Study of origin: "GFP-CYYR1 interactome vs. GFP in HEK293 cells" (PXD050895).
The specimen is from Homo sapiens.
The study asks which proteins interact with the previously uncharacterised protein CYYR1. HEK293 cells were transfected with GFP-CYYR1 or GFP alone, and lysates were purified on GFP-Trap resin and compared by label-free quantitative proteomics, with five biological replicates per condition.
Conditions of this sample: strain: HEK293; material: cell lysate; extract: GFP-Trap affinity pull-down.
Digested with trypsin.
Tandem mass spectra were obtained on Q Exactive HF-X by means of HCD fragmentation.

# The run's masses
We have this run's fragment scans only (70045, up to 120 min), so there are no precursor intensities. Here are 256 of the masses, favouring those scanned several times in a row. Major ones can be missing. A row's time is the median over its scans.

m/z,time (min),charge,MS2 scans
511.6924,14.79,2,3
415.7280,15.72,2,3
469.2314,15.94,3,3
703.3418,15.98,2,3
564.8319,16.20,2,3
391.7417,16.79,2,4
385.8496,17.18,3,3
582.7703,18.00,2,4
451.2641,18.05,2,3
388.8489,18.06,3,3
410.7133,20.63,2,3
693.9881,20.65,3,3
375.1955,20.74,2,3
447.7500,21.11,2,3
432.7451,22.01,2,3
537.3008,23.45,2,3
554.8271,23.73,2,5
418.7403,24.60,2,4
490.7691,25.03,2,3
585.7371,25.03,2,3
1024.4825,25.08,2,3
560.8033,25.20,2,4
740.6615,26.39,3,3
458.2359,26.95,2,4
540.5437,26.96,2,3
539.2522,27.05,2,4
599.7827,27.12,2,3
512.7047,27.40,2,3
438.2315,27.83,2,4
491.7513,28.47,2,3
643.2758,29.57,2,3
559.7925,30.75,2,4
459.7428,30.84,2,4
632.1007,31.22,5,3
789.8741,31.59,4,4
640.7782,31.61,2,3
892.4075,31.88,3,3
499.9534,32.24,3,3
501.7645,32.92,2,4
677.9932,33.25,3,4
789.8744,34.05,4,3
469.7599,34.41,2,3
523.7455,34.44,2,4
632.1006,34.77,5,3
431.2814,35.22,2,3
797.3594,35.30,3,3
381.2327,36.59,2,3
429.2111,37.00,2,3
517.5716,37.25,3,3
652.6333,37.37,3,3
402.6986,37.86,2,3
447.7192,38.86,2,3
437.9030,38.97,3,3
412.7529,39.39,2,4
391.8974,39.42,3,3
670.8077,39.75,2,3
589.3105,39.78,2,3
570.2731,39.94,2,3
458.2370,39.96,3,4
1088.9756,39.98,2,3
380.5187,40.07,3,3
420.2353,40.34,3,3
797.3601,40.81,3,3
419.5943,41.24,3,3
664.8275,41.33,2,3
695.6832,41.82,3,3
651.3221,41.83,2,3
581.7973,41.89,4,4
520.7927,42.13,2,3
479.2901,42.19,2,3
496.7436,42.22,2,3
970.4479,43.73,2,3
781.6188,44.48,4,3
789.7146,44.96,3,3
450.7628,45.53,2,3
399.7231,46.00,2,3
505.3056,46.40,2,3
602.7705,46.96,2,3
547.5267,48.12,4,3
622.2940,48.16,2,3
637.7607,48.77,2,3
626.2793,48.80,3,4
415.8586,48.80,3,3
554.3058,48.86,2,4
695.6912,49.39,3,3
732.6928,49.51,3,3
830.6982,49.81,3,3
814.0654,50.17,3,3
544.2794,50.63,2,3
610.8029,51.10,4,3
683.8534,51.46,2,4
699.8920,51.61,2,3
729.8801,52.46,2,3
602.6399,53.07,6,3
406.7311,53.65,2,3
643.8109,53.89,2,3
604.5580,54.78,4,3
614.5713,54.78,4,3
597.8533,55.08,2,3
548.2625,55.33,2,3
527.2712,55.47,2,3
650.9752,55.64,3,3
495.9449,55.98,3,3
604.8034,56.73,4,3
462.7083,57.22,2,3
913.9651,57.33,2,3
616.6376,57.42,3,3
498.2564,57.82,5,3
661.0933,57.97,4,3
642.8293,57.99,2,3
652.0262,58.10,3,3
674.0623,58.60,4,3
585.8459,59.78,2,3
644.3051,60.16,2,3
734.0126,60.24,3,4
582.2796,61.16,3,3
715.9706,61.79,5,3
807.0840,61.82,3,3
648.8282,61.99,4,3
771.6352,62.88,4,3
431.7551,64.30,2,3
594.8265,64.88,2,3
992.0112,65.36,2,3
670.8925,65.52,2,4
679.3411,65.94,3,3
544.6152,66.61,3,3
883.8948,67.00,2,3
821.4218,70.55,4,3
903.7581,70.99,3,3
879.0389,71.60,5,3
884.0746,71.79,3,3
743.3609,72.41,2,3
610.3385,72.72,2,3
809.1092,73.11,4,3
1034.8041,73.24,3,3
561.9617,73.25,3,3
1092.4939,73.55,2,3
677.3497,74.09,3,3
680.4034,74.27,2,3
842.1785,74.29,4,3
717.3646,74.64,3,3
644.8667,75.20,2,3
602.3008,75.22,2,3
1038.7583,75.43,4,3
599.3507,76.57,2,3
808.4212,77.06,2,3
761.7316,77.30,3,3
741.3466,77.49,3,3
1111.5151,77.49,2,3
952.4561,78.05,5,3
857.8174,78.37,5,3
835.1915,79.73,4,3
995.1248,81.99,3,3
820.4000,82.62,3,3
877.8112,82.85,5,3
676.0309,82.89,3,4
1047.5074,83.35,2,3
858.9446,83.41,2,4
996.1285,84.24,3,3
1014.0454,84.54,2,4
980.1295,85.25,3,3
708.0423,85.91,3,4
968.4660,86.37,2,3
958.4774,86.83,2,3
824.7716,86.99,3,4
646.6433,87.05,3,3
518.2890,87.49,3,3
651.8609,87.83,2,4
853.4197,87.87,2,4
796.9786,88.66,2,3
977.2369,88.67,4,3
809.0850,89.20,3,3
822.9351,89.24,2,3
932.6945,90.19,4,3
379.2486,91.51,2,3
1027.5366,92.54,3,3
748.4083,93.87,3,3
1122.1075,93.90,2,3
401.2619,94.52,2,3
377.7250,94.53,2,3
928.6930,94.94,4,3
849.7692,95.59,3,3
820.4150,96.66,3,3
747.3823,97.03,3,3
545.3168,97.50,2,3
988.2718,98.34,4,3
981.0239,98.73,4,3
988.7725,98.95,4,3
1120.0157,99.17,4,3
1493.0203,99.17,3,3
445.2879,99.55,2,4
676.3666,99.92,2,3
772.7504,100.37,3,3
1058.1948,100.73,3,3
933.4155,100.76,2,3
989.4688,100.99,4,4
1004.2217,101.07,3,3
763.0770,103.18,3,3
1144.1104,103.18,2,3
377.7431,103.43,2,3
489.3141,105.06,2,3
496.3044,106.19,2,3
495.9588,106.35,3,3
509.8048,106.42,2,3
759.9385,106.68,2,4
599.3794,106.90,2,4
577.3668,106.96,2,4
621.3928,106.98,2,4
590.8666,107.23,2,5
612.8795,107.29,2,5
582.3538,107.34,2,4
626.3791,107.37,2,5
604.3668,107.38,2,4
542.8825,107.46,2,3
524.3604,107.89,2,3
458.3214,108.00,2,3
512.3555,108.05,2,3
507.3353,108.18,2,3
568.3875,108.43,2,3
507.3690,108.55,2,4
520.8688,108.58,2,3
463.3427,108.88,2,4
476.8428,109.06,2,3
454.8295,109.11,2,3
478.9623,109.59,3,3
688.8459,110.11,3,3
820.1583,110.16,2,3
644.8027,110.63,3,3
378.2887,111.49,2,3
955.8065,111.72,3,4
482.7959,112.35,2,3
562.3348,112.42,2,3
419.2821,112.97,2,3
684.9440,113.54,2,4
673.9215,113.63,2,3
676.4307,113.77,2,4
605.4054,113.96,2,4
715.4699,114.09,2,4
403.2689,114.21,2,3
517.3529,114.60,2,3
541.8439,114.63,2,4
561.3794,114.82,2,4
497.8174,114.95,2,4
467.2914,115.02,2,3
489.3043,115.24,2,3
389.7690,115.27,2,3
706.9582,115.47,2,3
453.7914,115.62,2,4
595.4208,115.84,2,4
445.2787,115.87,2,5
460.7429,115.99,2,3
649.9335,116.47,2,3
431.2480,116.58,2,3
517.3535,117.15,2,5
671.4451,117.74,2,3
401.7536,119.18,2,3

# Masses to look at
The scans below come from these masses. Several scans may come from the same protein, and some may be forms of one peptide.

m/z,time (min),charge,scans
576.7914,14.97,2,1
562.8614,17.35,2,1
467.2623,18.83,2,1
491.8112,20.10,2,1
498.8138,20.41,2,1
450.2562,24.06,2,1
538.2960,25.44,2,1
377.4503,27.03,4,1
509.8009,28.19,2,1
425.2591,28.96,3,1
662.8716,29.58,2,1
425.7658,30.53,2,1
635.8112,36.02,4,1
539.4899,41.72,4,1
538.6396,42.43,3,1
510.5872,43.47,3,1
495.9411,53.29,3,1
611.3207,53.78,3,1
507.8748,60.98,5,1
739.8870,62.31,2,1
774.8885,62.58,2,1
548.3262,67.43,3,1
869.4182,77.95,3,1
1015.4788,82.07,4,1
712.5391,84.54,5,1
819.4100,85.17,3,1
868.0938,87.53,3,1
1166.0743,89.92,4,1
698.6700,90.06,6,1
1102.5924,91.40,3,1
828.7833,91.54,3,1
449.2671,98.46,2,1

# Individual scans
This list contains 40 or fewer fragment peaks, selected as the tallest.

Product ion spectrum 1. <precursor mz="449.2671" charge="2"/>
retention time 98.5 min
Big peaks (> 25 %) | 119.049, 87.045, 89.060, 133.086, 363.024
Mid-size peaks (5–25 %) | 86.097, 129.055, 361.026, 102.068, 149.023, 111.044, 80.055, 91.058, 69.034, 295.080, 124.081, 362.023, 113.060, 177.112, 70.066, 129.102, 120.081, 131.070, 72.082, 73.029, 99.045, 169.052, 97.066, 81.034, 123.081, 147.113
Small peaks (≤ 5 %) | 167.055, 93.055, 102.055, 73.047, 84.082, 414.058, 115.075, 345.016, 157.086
Annotated peaks: no ion series assigned
Possible identities: no confident match

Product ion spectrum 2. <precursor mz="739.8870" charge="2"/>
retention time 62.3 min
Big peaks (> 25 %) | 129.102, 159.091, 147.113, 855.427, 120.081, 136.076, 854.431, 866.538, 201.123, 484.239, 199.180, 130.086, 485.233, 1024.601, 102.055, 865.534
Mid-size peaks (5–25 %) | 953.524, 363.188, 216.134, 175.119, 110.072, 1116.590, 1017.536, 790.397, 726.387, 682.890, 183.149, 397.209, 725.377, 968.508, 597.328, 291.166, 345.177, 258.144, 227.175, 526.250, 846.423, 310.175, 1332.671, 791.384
Annotated peaks: 147.11 y_1, 363.19 y_3, 526.25 y_4, 953.52 b_9, 1116.59 b_10, 1332.67 b_12, 129.10 y_1-H2O, 130.09 y_1-NH3, 258.14 y_2-H2O, 345.18 y_3-H2O, 102.06 imm E, 136.08 imm Y
Possible identities:
1. [+42.0106]-ACARPLISVYSEK, fairly high
Protein: Large ribosomal subunit protein uL4 (RPL4, P36578)

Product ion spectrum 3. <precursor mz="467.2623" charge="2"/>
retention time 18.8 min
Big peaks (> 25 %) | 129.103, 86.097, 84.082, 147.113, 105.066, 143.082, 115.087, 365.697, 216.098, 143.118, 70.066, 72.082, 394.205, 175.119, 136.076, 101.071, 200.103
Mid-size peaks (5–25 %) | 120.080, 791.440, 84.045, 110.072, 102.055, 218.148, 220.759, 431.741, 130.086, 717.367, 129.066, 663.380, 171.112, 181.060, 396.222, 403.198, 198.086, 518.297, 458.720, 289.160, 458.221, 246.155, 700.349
Annotated peaks: 147.11 y_1, 663.38 y_6, 791.44 y_8, 396.22 y_8++, 431.74 y_9++, 143.08 b_2, 200.10 b_3, 394.21 b_9++, 129.10 y_1-H2O, 130.09 y_1-NH3, 115.09 a_2, 84.08 imm K-NH3, 86.10 imm L/I
Possible identities:
1. AAGAGMISKK, high
Protein: 60S ribosomal export protein NMD3 (NMD3, Q96D46)

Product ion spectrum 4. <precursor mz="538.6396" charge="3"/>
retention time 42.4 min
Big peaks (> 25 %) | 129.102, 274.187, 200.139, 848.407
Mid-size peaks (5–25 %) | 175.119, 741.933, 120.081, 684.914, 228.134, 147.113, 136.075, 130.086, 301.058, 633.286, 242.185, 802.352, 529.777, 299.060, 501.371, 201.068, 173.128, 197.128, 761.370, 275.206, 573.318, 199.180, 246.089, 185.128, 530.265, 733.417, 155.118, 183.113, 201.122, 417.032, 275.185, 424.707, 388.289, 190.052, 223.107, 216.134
Annotated peaks: 147.11 y_1, 275.21 y_2, 388.29 y_3, 501.37 y_4, 684.91 y_12++, 741.93 y_13++, 246.09 b_2, 129.10 y_1-H2O, 130.09 y_1-NH3, 733.42 y_13-NH3++
Possible identities:
1. MNSDRVPDVVLIKK, fairly high
Protein: 60S ribosomal export protein NMD3 (NMD3, Q96D46)

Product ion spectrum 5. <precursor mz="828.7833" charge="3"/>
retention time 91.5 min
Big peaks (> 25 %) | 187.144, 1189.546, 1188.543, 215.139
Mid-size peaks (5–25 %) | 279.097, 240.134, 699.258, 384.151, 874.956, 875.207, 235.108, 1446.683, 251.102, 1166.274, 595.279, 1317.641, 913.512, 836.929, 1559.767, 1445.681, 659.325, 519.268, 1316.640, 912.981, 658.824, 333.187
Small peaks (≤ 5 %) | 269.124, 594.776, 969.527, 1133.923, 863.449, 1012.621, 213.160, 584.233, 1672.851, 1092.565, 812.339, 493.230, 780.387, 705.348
Annotated peaks: 1189.55 y_11, 595.28 y_11++, 1317.64 y_12, 659.33 y_12++, 1446.68 y_13, 1559.77 y_14, 780.39 y_14++, 1672.85 y_15, 836.93 y_15++, 705.35 y_7-H2O
Possible identities:
1. QLTALRELLEKTMHPSLATM[+15.9949]GK, low
2. QLTALRELLEKTM[+15.9949]HPSLATMGK, very low
Protein: Paired-like homeodomain transcription factor LEUTX (LEUTX, A8MZ59), if the peptide is right

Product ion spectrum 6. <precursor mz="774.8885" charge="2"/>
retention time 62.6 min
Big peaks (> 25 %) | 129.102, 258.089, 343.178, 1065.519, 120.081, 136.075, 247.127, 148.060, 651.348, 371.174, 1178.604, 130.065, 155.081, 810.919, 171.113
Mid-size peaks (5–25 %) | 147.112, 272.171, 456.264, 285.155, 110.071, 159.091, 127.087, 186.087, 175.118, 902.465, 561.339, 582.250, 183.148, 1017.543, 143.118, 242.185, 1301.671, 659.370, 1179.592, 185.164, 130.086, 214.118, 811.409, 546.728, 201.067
Annotated peaks: 147.11 y_1, 659.37 y_6, 1065.52 y_9, 1178.60 y_10, 155.08 b_2, 258.09 b_3, 371.17 b_4, 129.10 y_1-H2O, 130.09 y_1-NH3, 242.19 y_2-H2O, 127.09 a_2, 343.18 a_4, 285.16 internal-NGI, 136.08 imm Y
Possible identities:
1. GPCIIYNEDNGIIK, high
Protein: Large ribosomal subunit protein uL4 (RPL4, P36578)

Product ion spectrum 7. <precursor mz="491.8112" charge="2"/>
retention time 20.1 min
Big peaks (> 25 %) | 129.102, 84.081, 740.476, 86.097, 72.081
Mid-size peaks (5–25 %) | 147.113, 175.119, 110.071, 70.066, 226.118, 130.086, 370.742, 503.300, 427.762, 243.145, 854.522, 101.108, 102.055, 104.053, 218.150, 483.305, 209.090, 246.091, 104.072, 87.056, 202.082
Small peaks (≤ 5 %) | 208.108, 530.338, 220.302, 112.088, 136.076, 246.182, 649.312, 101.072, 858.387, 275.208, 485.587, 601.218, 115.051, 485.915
Annotated peaks: 175.12 y_1, 530.34 y_4, 740.48 y_6, 370.74 y_6++, 854.52 y_7, 427.76 y_7++, 243.15 b_2, 226.12 b_2-NH3, 101.11 a_1, 70.07 imm P, 84.08 imm K-NH3, 86.10 imm L/I, 87.06 imm N, 112.09 imm R-NH3
Possible identities:
1. KNPLKNLR, high
Protein: Large ribosomal subunit protein uL4 (RPL4, P36578)

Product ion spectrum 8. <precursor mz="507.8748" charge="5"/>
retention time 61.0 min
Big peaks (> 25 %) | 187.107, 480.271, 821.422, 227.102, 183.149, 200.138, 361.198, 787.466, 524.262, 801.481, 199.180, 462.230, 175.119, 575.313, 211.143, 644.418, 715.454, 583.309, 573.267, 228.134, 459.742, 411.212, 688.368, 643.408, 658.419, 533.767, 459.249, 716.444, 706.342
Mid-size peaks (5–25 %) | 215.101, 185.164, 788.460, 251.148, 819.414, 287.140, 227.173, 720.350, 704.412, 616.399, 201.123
Annotated peaks: 533.77 y_9++, 583.31 y_10++, 688.37 y_12++, 459.25 y_12+++, 821.42 b_7, 411.21 b_7++, 459.74 b_8++, 524.26 b_9++, 575.31 b_5-H2O
Possible identities:
1. GHRIEEVPELPLVVEDKVEGYK, fairly high
Protein: Large ribosomal subunit protein uL4 (RPL4, P36578)

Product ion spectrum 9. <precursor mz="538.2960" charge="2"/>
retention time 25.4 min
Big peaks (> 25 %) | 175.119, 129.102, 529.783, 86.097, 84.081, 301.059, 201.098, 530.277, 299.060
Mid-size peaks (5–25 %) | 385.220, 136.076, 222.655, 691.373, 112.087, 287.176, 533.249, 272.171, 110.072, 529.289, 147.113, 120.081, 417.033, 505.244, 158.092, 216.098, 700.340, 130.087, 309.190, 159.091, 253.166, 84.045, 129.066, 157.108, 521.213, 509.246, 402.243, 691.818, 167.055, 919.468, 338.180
Annotated peaks: 175.12 y_1, 691.37 y_7, 919.47 y_9, 385.22 b_3, 157.11 y_1-H2O, 158.09 y_1-NH3, 253.17 b_2-NH3, 529.29 p-H2O++, 529.78 p-NH3++, 216.10 internal-GSA, 86.10 imm L/I, 112.09 imm R-NH3
Possible identities:
1. RLDTSLGSAR, fairly high
Protein: Methionine-R-sulfoxide reductase B2, mitochondrial (MSRB2, Q9Y3D2)

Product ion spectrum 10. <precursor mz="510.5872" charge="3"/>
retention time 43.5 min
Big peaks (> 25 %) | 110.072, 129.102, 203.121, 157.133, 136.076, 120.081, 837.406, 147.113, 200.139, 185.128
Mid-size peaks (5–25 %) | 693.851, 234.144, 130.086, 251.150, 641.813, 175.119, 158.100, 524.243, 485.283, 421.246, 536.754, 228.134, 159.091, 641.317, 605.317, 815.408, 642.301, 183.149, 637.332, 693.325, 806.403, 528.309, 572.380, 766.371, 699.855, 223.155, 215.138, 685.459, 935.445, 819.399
Annotated peaks: 147.11 y_1, 234.14 y_2, 693.33 y_7, 806.40 y_8, 935.45 y_9, 536.75 y_10++, 699.86 y_13++, 129.10 y_1-H2O, 130.09 y_1-NH3, 641.32 y_12-H2O++, 641.81 y_12-NH3++, 203.12 a_2, 110.07 imm H
Possible identities:
1. MVQVHELGCEGISK, high
Protein: Protein transport protein Sec23A (SEC23A, Q15436)
Probably mixed in: ALAELGYER [z=2] - 175.12 y_1, 185.13 b_2, 524.24 y_4, 637.33 y_5, 766.37 y_6, 837.41 y_7

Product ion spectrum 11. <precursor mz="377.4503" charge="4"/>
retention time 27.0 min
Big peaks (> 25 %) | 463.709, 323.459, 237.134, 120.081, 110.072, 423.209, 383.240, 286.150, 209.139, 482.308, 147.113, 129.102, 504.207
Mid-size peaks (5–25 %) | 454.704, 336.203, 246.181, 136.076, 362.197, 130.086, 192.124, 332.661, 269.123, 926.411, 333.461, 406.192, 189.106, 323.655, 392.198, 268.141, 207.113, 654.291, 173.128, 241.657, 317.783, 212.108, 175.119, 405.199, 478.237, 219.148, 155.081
Annotated peaks: 147.11 y_1, 246.18 y_2, 383.24 y_3, 192.12 y_3++, 482.31 y_4, 241.66 y_4++, 362.20 y_10+++, 286.15 b_2, 423.21 b_3, 212.11 b_3++, 332.66 b_6++, 406.19 b_7++, 926.41 b_8, 463.71 b_8++, 129.10 y_1-H2O, 130.09 y_1-NH3, 268.14 b_2-H2O, 269.12 b_2-NH3, 405.20 b_3-H2O, 323.66 b_6-H2O++, 454.70 b_8-H2O++, 155.08 internal-PG, 209.14 internal-VH-CO, 237.13 internal-VH, 336.20 internal-VVH, 504.21 internal-PGSFD, 110.07 imm H, 120.08 imm F
Possible identities:
1. ERHPGSFDVVHVK, high
Protein: Small ribosomal subunit protein eS4, X isoform (RPS4X, P62701) (or a close relative)

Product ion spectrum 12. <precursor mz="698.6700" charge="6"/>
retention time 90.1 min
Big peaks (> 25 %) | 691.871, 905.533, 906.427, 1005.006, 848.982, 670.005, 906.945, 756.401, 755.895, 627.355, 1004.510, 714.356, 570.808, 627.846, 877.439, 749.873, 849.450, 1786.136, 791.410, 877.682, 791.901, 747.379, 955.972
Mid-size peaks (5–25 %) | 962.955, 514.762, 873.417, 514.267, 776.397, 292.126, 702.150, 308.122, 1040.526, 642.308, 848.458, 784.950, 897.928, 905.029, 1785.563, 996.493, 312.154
Annotated peaks: 514.27 y_8++, 570.81 y_9++, 627.36 y_10++, 691.87 y_11++, 755.90 y_12++, 791.41 y_13++, 955.97 y_16++, 1004.51 y_17++, 670.01 y_17+++, 308.12 b_3, 747.38 y_12-NH3++, 897.93 y_15-NH3++, 312.15 internal-PVD, 756.40 y_12++ 13C, 1005.01 y_17++ 13C
Possible identities:
1. SGYQDMPEYENFRHLLQAPVDDAQEILHSRFPMPR, fairly high
Protein: Protein transport protein Sec23A (SEC23A, Q15436)

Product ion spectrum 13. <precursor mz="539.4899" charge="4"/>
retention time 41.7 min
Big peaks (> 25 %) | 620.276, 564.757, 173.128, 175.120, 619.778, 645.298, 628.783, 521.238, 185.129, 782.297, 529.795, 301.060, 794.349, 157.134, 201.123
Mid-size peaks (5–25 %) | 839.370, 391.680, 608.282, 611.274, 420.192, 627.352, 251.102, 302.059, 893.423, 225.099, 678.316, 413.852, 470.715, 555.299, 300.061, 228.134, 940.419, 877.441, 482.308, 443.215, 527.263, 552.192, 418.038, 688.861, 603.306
Annotated peaks: 175.12 y_1, 443.22 y_3, 645.30 y_5, 391.68 y_6++, 839.37 y_7, 420.19 y_7++, 940.42 y_8, 470.72 y_8++, 521.24 y_9++, 564.76 y_10++, 628.78 y_11++, 678.32 y_12++, 552.19 b_5, 619.78 y_11-H2O++, 620.28 y_11-NH3++, 782.30 b_7-H2O, 173.13 internal-TV-CO, 201.12 internal-TV, 228.13 internal-VQ
Possible identities:
1. YGDSEFTVQSTTGHCVHMR, high
Protein: Heterogeneous nuclear ribonucleoprotein F (HNRNPF, P52597)

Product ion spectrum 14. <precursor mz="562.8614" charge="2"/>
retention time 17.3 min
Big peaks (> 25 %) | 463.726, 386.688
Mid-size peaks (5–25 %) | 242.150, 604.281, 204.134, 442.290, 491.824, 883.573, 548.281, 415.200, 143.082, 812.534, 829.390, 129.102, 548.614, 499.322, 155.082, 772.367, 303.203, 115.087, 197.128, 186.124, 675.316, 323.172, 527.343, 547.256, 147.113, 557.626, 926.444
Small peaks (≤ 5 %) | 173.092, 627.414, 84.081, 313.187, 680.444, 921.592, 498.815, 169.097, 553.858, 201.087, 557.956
Annotated peaks: 147.11 y_1, 204.13 y_2, 303.20 y_3, 499.32 y_5, 627.41 y_6, 812.53 y_8, 883.57 y_9, 442.29 y_9++, 491.82 y_10++, 527.34 y_11++, 143.08 b_2, 242.15 b_3, 313.19 b_4, 921.59 b_10, 129.10 y_1-H2O, 186.12 y_2-H2O, 115.09 a_2, 553.86 p-H2O++, 84.08 imm K-NH3
Possible identities:
1. AAVAGKKPVVGK, high
Protein: Large ribosomal subunit protein uL4 (RPL4, P36578)
Probably mixed in: EAPGPAGGGGGGSR [z=2] - 201.09 b_2, 547.26 y_7, 604.28 y_8, 675.32 y_9, 772.37 y_10, 829.39 y_11, 926.44 y_12

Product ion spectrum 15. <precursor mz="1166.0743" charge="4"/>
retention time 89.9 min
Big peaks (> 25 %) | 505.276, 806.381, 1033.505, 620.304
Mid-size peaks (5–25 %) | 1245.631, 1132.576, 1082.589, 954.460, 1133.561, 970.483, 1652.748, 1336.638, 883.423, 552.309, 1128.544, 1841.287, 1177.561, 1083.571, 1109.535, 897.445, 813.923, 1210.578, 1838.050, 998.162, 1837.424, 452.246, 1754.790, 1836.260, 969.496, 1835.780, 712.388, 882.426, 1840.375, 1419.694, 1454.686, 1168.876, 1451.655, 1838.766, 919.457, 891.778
Annotated peaks: no ion series assigned
Possible identities: no peptide assigned

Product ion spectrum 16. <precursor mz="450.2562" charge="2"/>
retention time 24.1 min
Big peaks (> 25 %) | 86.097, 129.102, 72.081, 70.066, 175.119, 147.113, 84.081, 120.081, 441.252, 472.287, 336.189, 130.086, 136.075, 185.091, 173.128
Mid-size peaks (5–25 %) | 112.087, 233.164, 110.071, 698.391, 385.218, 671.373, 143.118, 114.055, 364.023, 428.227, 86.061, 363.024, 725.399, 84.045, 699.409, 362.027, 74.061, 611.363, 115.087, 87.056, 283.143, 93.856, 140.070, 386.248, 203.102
Annotated peaks: 175.12 y_1, 472.29 y_4, 114.06 b_1, 185.09 b_2, 428.23 b_4, 725.40 b_7, 611.36 y_5-NH3, 698.39 y_6-NH3, 385.22 y_7-NH3++, 86.06 a_1, 441.25 p-H2O++, 70.07 imm P, 86.10 imm L/I, 112.09 imm R-NH3
Possible identities:
1. [+42.0106]-AASRPLSR, low
Protein: Oxaloacetate tautomerase FAHD1, mitochondrial (FAHD1, Q6P587), if the peptide is right

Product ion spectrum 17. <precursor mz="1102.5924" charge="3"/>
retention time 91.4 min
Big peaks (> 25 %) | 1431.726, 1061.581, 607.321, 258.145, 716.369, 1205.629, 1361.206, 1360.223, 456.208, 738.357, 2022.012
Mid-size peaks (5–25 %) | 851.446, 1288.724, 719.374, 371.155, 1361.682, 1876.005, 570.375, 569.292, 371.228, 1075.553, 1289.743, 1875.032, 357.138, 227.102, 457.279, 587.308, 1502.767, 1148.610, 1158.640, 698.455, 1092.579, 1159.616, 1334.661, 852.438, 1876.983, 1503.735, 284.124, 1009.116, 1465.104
Annotated peaks: 607.32 y_5, 738.36 y_6, 851.45 y_7, 1061.58 y_9, 1148.61 y_10, 1205.63 y_11, 1334.66 y_12, 1431.73 y_13, 716.37 y_13++, 1502.77 y_14, 2022.01 y_19, 1075.55 y_20++, 1360.22 y_25++, 258.15 b_3, 371.23 b_4, 587.31 b_6, 1875.03 b_18, 569.29 b_6-H2O, 227.10 internal-EP, 284.12 internal-PEG, 371.16 internal-PEGS, 457.28 internal-PVLF, 698.46 internal-PVLFLK
Possible identities:
1. SAVLSEPVLFLKPSTAYAPEGSPILMPAYTR, fairly high
Protein: Oxaloacetate tautomerase FAHD1, mitochondrial (FAHD1, Q6P587)

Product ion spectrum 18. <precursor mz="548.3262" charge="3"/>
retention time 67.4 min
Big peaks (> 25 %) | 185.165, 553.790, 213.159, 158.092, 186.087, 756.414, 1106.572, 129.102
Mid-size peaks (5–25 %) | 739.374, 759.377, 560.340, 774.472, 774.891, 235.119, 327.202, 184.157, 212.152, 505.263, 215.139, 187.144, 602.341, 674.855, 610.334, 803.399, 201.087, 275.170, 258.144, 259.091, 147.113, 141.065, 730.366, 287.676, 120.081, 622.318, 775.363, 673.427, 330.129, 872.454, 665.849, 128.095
Annotated peaks: 147.11 y_1, 560.34 y_5, 673.43 y_6, 774.47 y_7, 602.34 b_5, 756.41 b_7, 129.10 y_1-H2O, 120.08 imm F
Possible identities:
1. AFRNIPGITLLNVSK, fairly high
Protein: Large ribosomal subunit protein uL4 (RPL4, P36578)

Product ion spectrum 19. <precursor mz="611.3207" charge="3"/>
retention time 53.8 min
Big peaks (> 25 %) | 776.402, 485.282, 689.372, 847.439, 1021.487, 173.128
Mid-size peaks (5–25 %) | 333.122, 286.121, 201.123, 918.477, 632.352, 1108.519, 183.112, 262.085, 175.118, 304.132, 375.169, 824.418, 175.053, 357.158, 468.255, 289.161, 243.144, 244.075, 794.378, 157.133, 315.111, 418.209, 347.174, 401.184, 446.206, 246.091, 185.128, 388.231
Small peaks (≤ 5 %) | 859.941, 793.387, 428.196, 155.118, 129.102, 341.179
Annotated peaks: 175.12 y_1, 824.42 y_14++, 859.94 y_15++, 185.13 b_2, 157.13 a_2
Possible identities:
1. LAIYRAETEEGPDVLR, low
Protein: Protein transport protein Sec23A (SEC23A, Q15436), if the peptide is right

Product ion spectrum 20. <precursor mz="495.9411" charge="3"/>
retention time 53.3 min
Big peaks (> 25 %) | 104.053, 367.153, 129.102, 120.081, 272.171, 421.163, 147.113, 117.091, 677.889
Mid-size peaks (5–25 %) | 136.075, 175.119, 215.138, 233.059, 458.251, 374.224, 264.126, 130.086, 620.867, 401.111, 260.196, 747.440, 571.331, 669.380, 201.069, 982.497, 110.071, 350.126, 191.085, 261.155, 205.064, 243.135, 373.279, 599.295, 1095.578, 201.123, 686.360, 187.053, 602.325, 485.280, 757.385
Compared with scan 4, the neutral mass is about 128.10 Da lighter. Shared peaks include scan 4's y_1. Moved by the same mass, divided by the ion's charge: scan 4's y_3 to 260.20 (y_2 here), y_4 to 373.28 (y_3 here), y_12++ to 620.87 (y_11++ here), y_13++ to 677.89 (y_12++ here).
Annotated peaks: 147.11 y_1, 260.20 y_2, 373.28 y_3, 620.87 y_11++, 677.89 y_12++, 129.10 y_1-H2O, 130.09 y_1-NH3, 669.38 y_12-NH3++, 104.05 imm M
Possible identities:
1. MNSDRVPDVVLIK, fairly high
Protein: 60S ribosomal export protein NMD3 (NMD3, Q96D46)

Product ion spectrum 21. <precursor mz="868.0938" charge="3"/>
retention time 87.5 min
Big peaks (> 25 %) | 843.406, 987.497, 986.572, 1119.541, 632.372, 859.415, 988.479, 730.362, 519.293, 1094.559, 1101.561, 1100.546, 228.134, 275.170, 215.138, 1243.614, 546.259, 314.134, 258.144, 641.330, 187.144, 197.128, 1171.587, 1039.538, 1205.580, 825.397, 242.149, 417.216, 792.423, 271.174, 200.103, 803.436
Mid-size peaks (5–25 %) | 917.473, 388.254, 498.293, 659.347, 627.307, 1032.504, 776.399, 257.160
Annotated peaks: 275.17 y_2, 388.25 y_3, 519.29 y_4, 632.37 y_5, 803.44 y_7, 917.47 y_8, 1032.50 y_9, 1119.54 y_10, 215.14 b_2, 843.41 b_8, 1039.54 b_10, 257.16 y_2-H2O, 258.14 y_2-NH3, 197.13 b_2-H2O, 825.40 b_8-H2O, 187.14 a_2, 314.13 internal-DPT, 641.33 internal-PVVCLE
Possible identities:
1. LTSDPTDIPVVCLESDNGNIMIQK, fairly high
Protein: Ragulator complex protein LAMTOR5 (LAMTOR5, O43504)
Probably mixed in: PSSLLGAAM[+15.9949]PASTSAAALQEALENAGR [z=3] - 417.22 y_4, 498.29 b_5, 546.26 y_5, 659.35 y_6

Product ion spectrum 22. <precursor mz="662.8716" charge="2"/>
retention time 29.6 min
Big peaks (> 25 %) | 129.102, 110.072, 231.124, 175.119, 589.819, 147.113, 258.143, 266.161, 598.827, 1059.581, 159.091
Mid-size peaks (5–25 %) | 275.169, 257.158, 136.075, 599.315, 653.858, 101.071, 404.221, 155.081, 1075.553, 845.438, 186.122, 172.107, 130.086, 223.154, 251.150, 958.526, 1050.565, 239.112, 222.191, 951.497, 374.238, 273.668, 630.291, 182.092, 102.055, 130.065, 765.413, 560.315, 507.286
Annotated peaks: 147.11 y_1, 275.17 y_2, 374.24 y_3, 560.32 y_4, 845.44 y_7, 958.53 y_8, 1059.58 y_9, 598.83 y_10++, 266.16 b_2, 765.41 b_7, 951.50 b_8, 1050.57 b_9, 589.82 b_10++, 129.10 y_1-H2O, 130.09 y_1-NH3, 257.16 y_2-H2O, 258.14 y_2-NH3, 653.86 p-H2O++, 239.11 internal-HT, 101.07 imm Q, 102.06 imm E, 110.07 imm H, 159.09 imm W
Possible identities:
1. KHTLGEVWVQK, high
Protein: 60S ribosomal export protein NMD3 (NMD3, Q96D46)

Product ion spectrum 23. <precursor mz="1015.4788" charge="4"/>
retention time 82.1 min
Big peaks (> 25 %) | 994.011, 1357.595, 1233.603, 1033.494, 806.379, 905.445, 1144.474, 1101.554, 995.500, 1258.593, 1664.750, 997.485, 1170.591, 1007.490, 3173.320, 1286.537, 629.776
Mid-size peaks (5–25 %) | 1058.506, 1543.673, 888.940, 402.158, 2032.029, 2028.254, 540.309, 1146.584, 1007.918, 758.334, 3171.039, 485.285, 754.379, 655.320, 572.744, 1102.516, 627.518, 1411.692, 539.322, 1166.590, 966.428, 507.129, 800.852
Annotated peaks: 806.38 y_6, 905.45 y_7, 1033.49 y_8, 1146.58 y_9, 1233.60 y_10, 888.94 y_15++, 994.01 y_17++, 1101.55 y_20++, 1258.59 y_23++, 1286.54 b_11, 1357.60 b_12, 1543.67 b_13, 800.85 b_14++, 402.16 internal-GQES
Possible identities:
1. VNPSQTHNNMYAWGQESGAPILTDDVSLQVFM[+15.9949]DHLK, fairly high
Protein: Protein transport protein Sec23A (SEC23A, Q15436)

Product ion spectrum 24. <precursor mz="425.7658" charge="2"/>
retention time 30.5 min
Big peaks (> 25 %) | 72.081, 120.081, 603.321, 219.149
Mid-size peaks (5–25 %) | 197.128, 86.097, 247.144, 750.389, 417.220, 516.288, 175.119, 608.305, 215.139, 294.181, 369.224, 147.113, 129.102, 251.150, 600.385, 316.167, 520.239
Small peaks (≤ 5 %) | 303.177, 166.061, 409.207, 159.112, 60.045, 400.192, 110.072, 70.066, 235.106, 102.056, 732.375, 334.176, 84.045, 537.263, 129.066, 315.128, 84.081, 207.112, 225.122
Annotated peaks: no ion series assigned
Possible identities: no reliable match
Some peaks fit a peptide that may have been co-isolated: VFSVNGAR [z=2] - 175.12 y_1, 247.14 b_2, 303.18 y_3, 334.18 b_3, 417.22 y_4, 516.29 y_5, 603.32 y_6, 750.39 y_7

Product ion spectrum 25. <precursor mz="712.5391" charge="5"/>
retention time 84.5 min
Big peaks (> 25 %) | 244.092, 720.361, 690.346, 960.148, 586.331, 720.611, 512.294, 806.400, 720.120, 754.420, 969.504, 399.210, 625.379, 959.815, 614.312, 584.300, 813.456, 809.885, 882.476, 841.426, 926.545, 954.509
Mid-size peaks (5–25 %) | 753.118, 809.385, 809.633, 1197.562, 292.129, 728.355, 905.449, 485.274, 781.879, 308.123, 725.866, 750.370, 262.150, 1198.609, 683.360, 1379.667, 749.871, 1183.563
Annotated peaks: 262.15 y_2, 399.21 y_3, 512.29 y_4, 625.38 y_5, 754.42 y_6, 882.48 y_7, 1183.56 y_10, 690.35 y_12++, 725.87 y_13++, 959.82 y_24+++, 308.12 b_3, 960.15 y_24+++ 13C
Possible identities:
1. SGYQDMPEYENFRHLLQAPVDDAQEILHSR, fairly high
Protein: Protein transport protein Sec23A (SEC23A, Q15436)

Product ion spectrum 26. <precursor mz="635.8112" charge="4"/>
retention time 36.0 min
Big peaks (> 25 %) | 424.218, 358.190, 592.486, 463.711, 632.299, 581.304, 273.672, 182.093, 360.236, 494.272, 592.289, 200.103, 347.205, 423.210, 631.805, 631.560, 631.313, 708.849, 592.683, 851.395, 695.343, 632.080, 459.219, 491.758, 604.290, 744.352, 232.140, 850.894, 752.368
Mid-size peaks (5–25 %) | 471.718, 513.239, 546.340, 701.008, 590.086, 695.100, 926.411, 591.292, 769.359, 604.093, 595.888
Compared with scan 11, this peptide measures about 1033.44 Da heavier. The peaks in common include scan 11's b_3, b_8 and b_8++. Moved by the same mass, divided by the ion's charge: that scan's y_3++ to 708.85 (y_13++ here).
Annotated peaks: 347.21 y_3, 494.27 y_4, 581.30 y_5, 695.34 y_6, 752.37 y_7, 708.85 y_13++, 423.21 b_3, 926.41 b_8, 463.71 b_8++, 513.24 b_9++, 631.31 b_11++, 631.81 y_12-NH3++, 631.56 p-NH3++++
Possible identities:
1. ERHPGSFDVVHVKDANGNSFATR, fairly high
Protein: Small ribosomal subunit protein eS4, X isoform (RPS4X, P62701) (or a close relative)

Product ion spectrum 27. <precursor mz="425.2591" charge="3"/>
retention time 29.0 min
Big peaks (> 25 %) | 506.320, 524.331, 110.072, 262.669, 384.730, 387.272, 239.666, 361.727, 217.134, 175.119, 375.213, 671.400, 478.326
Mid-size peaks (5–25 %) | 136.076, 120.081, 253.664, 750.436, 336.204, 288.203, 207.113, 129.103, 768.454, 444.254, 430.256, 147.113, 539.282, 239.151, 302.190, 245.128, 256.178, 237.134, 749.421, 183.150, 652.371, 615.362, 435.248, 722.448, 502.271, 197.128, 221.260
Annotated peaks: 175.12 y_1, 288.20 y_2, 387.27 y_3, 524.33 y_4, 262.67 y_4++, 671.40 y_5, 336.20 y_5++, 768.45 y_6, 384.73 y_6++, 256.18 b_2, 506.32 b_4, 253.66 b_4++, 302.19 b_5++, 750.44 b_6, 444.25 b_7++, 239.15 b_2-NH3, 435.25 b_7-H2O++, 478.33 a_4, 722.45 a_6, 217.13 internal-PF-CO, 237.13 internal-HV, 245.13 internal-PF, 110.07 imm H, 120.08 imm F
Possible identities:
1. VRLHPFHVIR, high
Protein: Large ribosomal subunit protein uL16 (RPL10, P27635) (or a close relative)

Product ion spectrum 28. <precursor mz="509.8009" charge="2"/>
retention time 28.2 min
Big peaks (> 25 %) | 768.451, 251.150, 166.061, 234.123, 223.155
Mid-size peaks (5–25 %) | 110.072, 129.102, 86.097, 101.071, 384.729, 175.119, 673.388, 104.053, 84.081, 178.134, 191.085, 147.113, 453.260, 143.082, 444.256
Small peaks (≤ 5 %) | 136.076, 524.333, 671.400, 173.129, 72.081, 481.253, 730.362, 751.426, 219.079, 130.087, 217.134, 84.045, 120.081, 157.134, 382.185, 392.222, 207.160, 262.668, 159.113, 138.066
Relative to scan 27, the neutral mass is about 255.17 Da lighter. Recurring here: that scan's y_1, y_4, y_4++, y_5, y_6 and y_6++. Shifted by that mass: that scan's b_4 to 251.15 (b_2 here).
Annotated peaks: 175.12 y_1, 524.33 y_4, 262.67 y_4++, 671.40 y_5, 768.45 y_6, 384.73 y_6++, 453.26 y_7++, 251.15 b_2, 751.43 y_6-NH3, 223.16 a_2, 382.19 internal-HPF, 481.25 internal-PFHV, 72.08 imm V, 86.10 imm L/I, 110.07 imm H, 120.08 imm F
Possible identities:
1. LHPFHVIR, high
Protein: Large ribosomal subunit protein uL16 (RPL10, P27635) (or a close relative)

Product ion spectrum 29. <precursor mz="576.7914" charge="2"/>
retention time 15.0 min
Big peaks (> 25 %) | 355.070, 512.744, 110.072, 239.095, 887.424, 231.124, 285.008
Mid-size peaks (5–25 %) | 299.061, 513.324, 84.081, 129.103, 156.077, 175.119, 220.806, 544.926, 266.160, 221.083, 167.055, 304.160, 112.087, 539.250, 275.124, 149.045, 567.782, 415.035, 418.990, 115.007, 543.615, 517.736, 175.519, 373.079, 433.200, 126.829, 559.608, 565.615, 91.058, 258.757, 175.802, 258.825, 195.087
Annotated peaks: 175.12 y_1, 304.16 y_2, 433.20 y_3, 887.42 y_8, 512.74 y_9++, 266.16 b_2, 567.78 p-H2O++, 84.08 imm K-NH3, 110.07 imm H, 112.09 imm R-NH3
Possible identities:
1. KHGGPKDEER, high
Protein: Superoxide dismutase [Cu-Zn] (SOD1, P00441)

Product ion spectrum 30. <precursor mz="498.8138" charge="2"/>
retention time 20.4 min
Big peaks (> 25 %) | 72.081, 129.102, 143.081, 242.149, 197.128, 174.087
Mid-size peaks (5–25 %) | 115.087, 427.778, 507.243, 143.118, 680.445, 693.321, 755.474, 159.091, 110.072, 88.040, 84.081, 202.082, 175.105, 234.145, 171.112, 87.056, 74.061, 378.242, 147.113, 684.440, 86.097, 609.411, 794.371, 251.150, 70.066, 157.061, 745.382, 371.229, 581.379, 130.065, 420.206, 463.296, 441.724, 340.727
Compared with scan 14, this peptide measures about 128.10 Da lighter. The peaks in common include scan 14's b_2 and b_3. Shifted by that mass, divided by the ion's charge: that scan's y_3 to 175.11 (y_2 here), y_5 to 371.23 (y_4 here), y_8 to 684.44 (y_7 here), y_9 to 755.47 (y_8 here), y_9++ to 378.24 (y_8++ here).
Annotated peaks: 175.11 y_2, 371.23 y_4, 684.44 y_7, 755.47 y_8, 378.24 y_8++, 427.78 y_9++, 463.30 y_10++, 143.08 b_2, 242.15 b_3, 115.09 a_2, 70.07 imm P, 72.08 imm V, 84.08 imm K-NH3
Possible identities:
1. AAVAGKKPVVG, high
Protein: Large ribosomal subunit protein uL4 (RPL4, P36578)

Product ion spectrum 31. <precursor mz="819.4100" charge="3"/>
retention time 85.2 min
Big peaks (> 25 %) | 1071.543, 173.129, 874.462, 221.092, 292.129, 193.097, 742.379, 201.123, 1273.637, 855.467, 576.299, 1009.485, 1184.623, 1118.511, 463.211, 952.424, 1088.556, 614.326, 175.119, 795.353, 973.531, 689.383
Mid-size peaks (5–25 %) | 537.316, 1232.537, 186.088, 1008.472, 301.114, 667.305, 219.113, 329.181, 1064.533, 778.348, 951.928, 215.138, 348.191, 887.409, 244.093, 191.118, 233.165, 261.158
Annotated peaks: 175.12 y_1, 1118.51 y_9, 201.12 b_2, 329.18 b_3, 973.53 b_9, 173.13 a_2
Possible identities:
1. SLQFELIAAHLNPSDTEEWVR isolated at M+1, low
Protein: General transcription factor 3C polypeptide 3 (GTF3C3, Q9Y5Q9), if the peptide is right

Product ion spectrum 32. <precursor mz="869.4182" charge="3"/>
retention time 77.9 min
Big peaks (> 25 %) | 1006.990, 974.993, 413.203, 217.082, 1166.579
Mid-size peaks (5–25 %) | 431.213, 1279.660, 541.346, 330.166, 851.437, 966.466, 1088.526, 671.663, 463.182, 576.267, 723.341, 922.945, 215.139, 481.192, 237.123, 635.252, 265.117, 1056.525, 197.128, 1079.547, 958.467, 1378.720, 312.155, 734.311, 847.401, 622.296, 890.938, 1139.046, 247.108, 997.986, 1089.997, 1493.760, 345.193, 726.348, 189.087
Annotated peaks: 622.30 y_5, 723.34 y_6, 851.44 y_7, 1079.55 y_9, 1166.58 y_10, 1279.66 y_11, 1378.72 y_12, 1493.76 y_13, 922.95 y_16++, 958.47 y_17++, 1006.99 y_18++, 1088.53 y_19++, 1139.05 y_20++, 217.08 b_2, 330.17 b_3, 431.21 b_4, 974.99 y_18-CH4SO++, 997.99 y_18-H2O++, 1056.53 y_19-CH4SO++, 312.16 b_3-H2O, 413.20 b_4-H2O, 576.27 b_5-H2O, 189.09 a_2, 197.13 internal-IT-H2O, 215.14 internal-IT, 237.12 internal-TY-CO, 247.11 internal-TY-H2O, 265.12 internal-TY, 635.25 internal-PAGFM[+15.9949]D
Possible identities:
1. TDITYPAGFM[+15.9949]DVISIDKTGENFR, high
Protein: Small ribosomal subunit protein eS4, X isoform (RPS4X, P62701)

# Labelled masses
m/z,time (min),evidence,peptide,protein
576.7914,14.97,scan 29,KHGGPKDEER,SOD1
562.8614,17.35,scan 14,AAVAGKKPVVGK,RPL4
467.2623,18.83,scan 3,AAGAGMISKK,NMD3
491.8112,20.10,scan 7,KNPLKNLR,RPL4
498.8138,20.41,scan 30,AAVAGKKPVVG,RPL4
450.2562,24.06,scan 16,[+42.0106]-AASRPLSR (only a guess),"FAHD1, if the peptide is right"
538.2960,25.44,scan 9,RLDTSLGSAR,MSRB2
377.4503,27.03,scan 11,ERHPGSFDVVHVK,RPS4X (or a close relative)
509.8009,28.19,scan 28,LHPFHVIR,RPL10 (or a close relative)
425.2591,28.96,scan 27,VRLHPFHVIR,RPL10 (or a close relative)
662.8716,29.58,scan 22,KHTLGEVWVQK,NMD3
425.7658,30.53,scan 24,unassigned,-
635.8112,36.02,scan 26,ERHPGSFDVVHVKDANGNSFATR,RPS4X (or a close relative)
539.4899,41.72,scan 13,YGDSEFTVQSTTGHCVHMR,HNRNPF
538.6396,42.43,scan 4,MNSDRVPDVVLIKK,NMD3
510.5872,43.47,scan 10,MVQVHELGCEGISK,SEC23A
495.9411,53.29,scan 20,MNSDRVPDVVLIK,NMD3
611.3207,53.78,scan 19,LAIYRAETEEGPDVLR (uncertain),"SEC23A, if the peptide is right"
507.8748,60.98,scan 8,GHRIEEVPELPLVVEDKVEGYK,RPL4
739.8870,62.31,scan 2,[+42.0106]-ACARPLISVYSEK,RPL4
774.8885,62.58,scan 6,GPCIIYNEDNGIIK,RPL4
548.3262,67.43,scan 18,AFRNIPGITLLNVSK,RPL4
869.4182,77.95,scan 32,TDITYPAGFM[+15.9949]DVISIDKTGENFR,RPS4X
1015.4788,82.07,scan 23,VNPSQTHNNMYAWGQESGAPILTDDVSLQVFM[+15.9949]DHLK,SEC23A
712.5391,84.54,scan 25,SGYQDMPEYENFRHLLQAPVDDAQEILHSR,SEC23A
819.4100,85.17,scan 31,SLQFELIAAHLNPSDTEEWVR isolated at M+1 (only a guess),"GTF3C3, if the peptide is right"
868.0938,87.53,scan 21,LTSDPTDIPVVCLESDNGNIMIQK,LAMTOR5
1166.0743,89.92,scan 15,unassigned,-
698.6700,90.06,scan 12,SGYQDMPEYENFRHLLQAPVDDAQEILHSRFPMPR,SEC23A
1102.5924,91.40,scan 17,SAVLSEPVLFLKPSTAYAPEGSPILMPAYTR,FAHD1
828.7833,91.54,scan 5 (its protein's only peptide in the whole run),QLTALRELLEKTMHPSLATM[+15.9949]GK (only a guess),"LEUTX, if the peptide is right (rests on one peptide)"
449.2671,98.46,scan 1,unassigned,-

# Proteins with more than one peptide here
- Scans 2, 6, 7, 8, 14, 18 and 30: 7 peptides of Large ribosomal subunit protein uL4 (RPL4, P36578). These scans cover residues 2-14, 141-162, 206-234, 316-323 and 369-380 of its 427 residues.
- Scans 3, 4, 20 and 22: 4 peptides of 60S ribosomal export protein NMD3 (NMD3, Q96D46). These scans cover residues 330-349 and 393-406 of its 503 residues.
- Scans 10, 12, 23 and 25: 4 peptides of Protein transport protein Sec23A (SEC23A, Q15436). These scans cover residues 172-185, 670-704 and 722-757 of its 765 residues. Scan 19 may belong here too.
- Scans 11, 26 and 32: 3 peptides of Small ribosomal subunit protein eS4, X isoform (RPS4X, P62701). These scans cover residues 78-100 and 199-221 of its 263 residues. 2 of the peptides could also come from a close relative.
- Scans 27 and 28: 2 peptides of Large ribosomal subunit protein uL16 (RPL10, P27635). These scans cover residues 89-98 of its 214 residues. Each could also come from a close relative.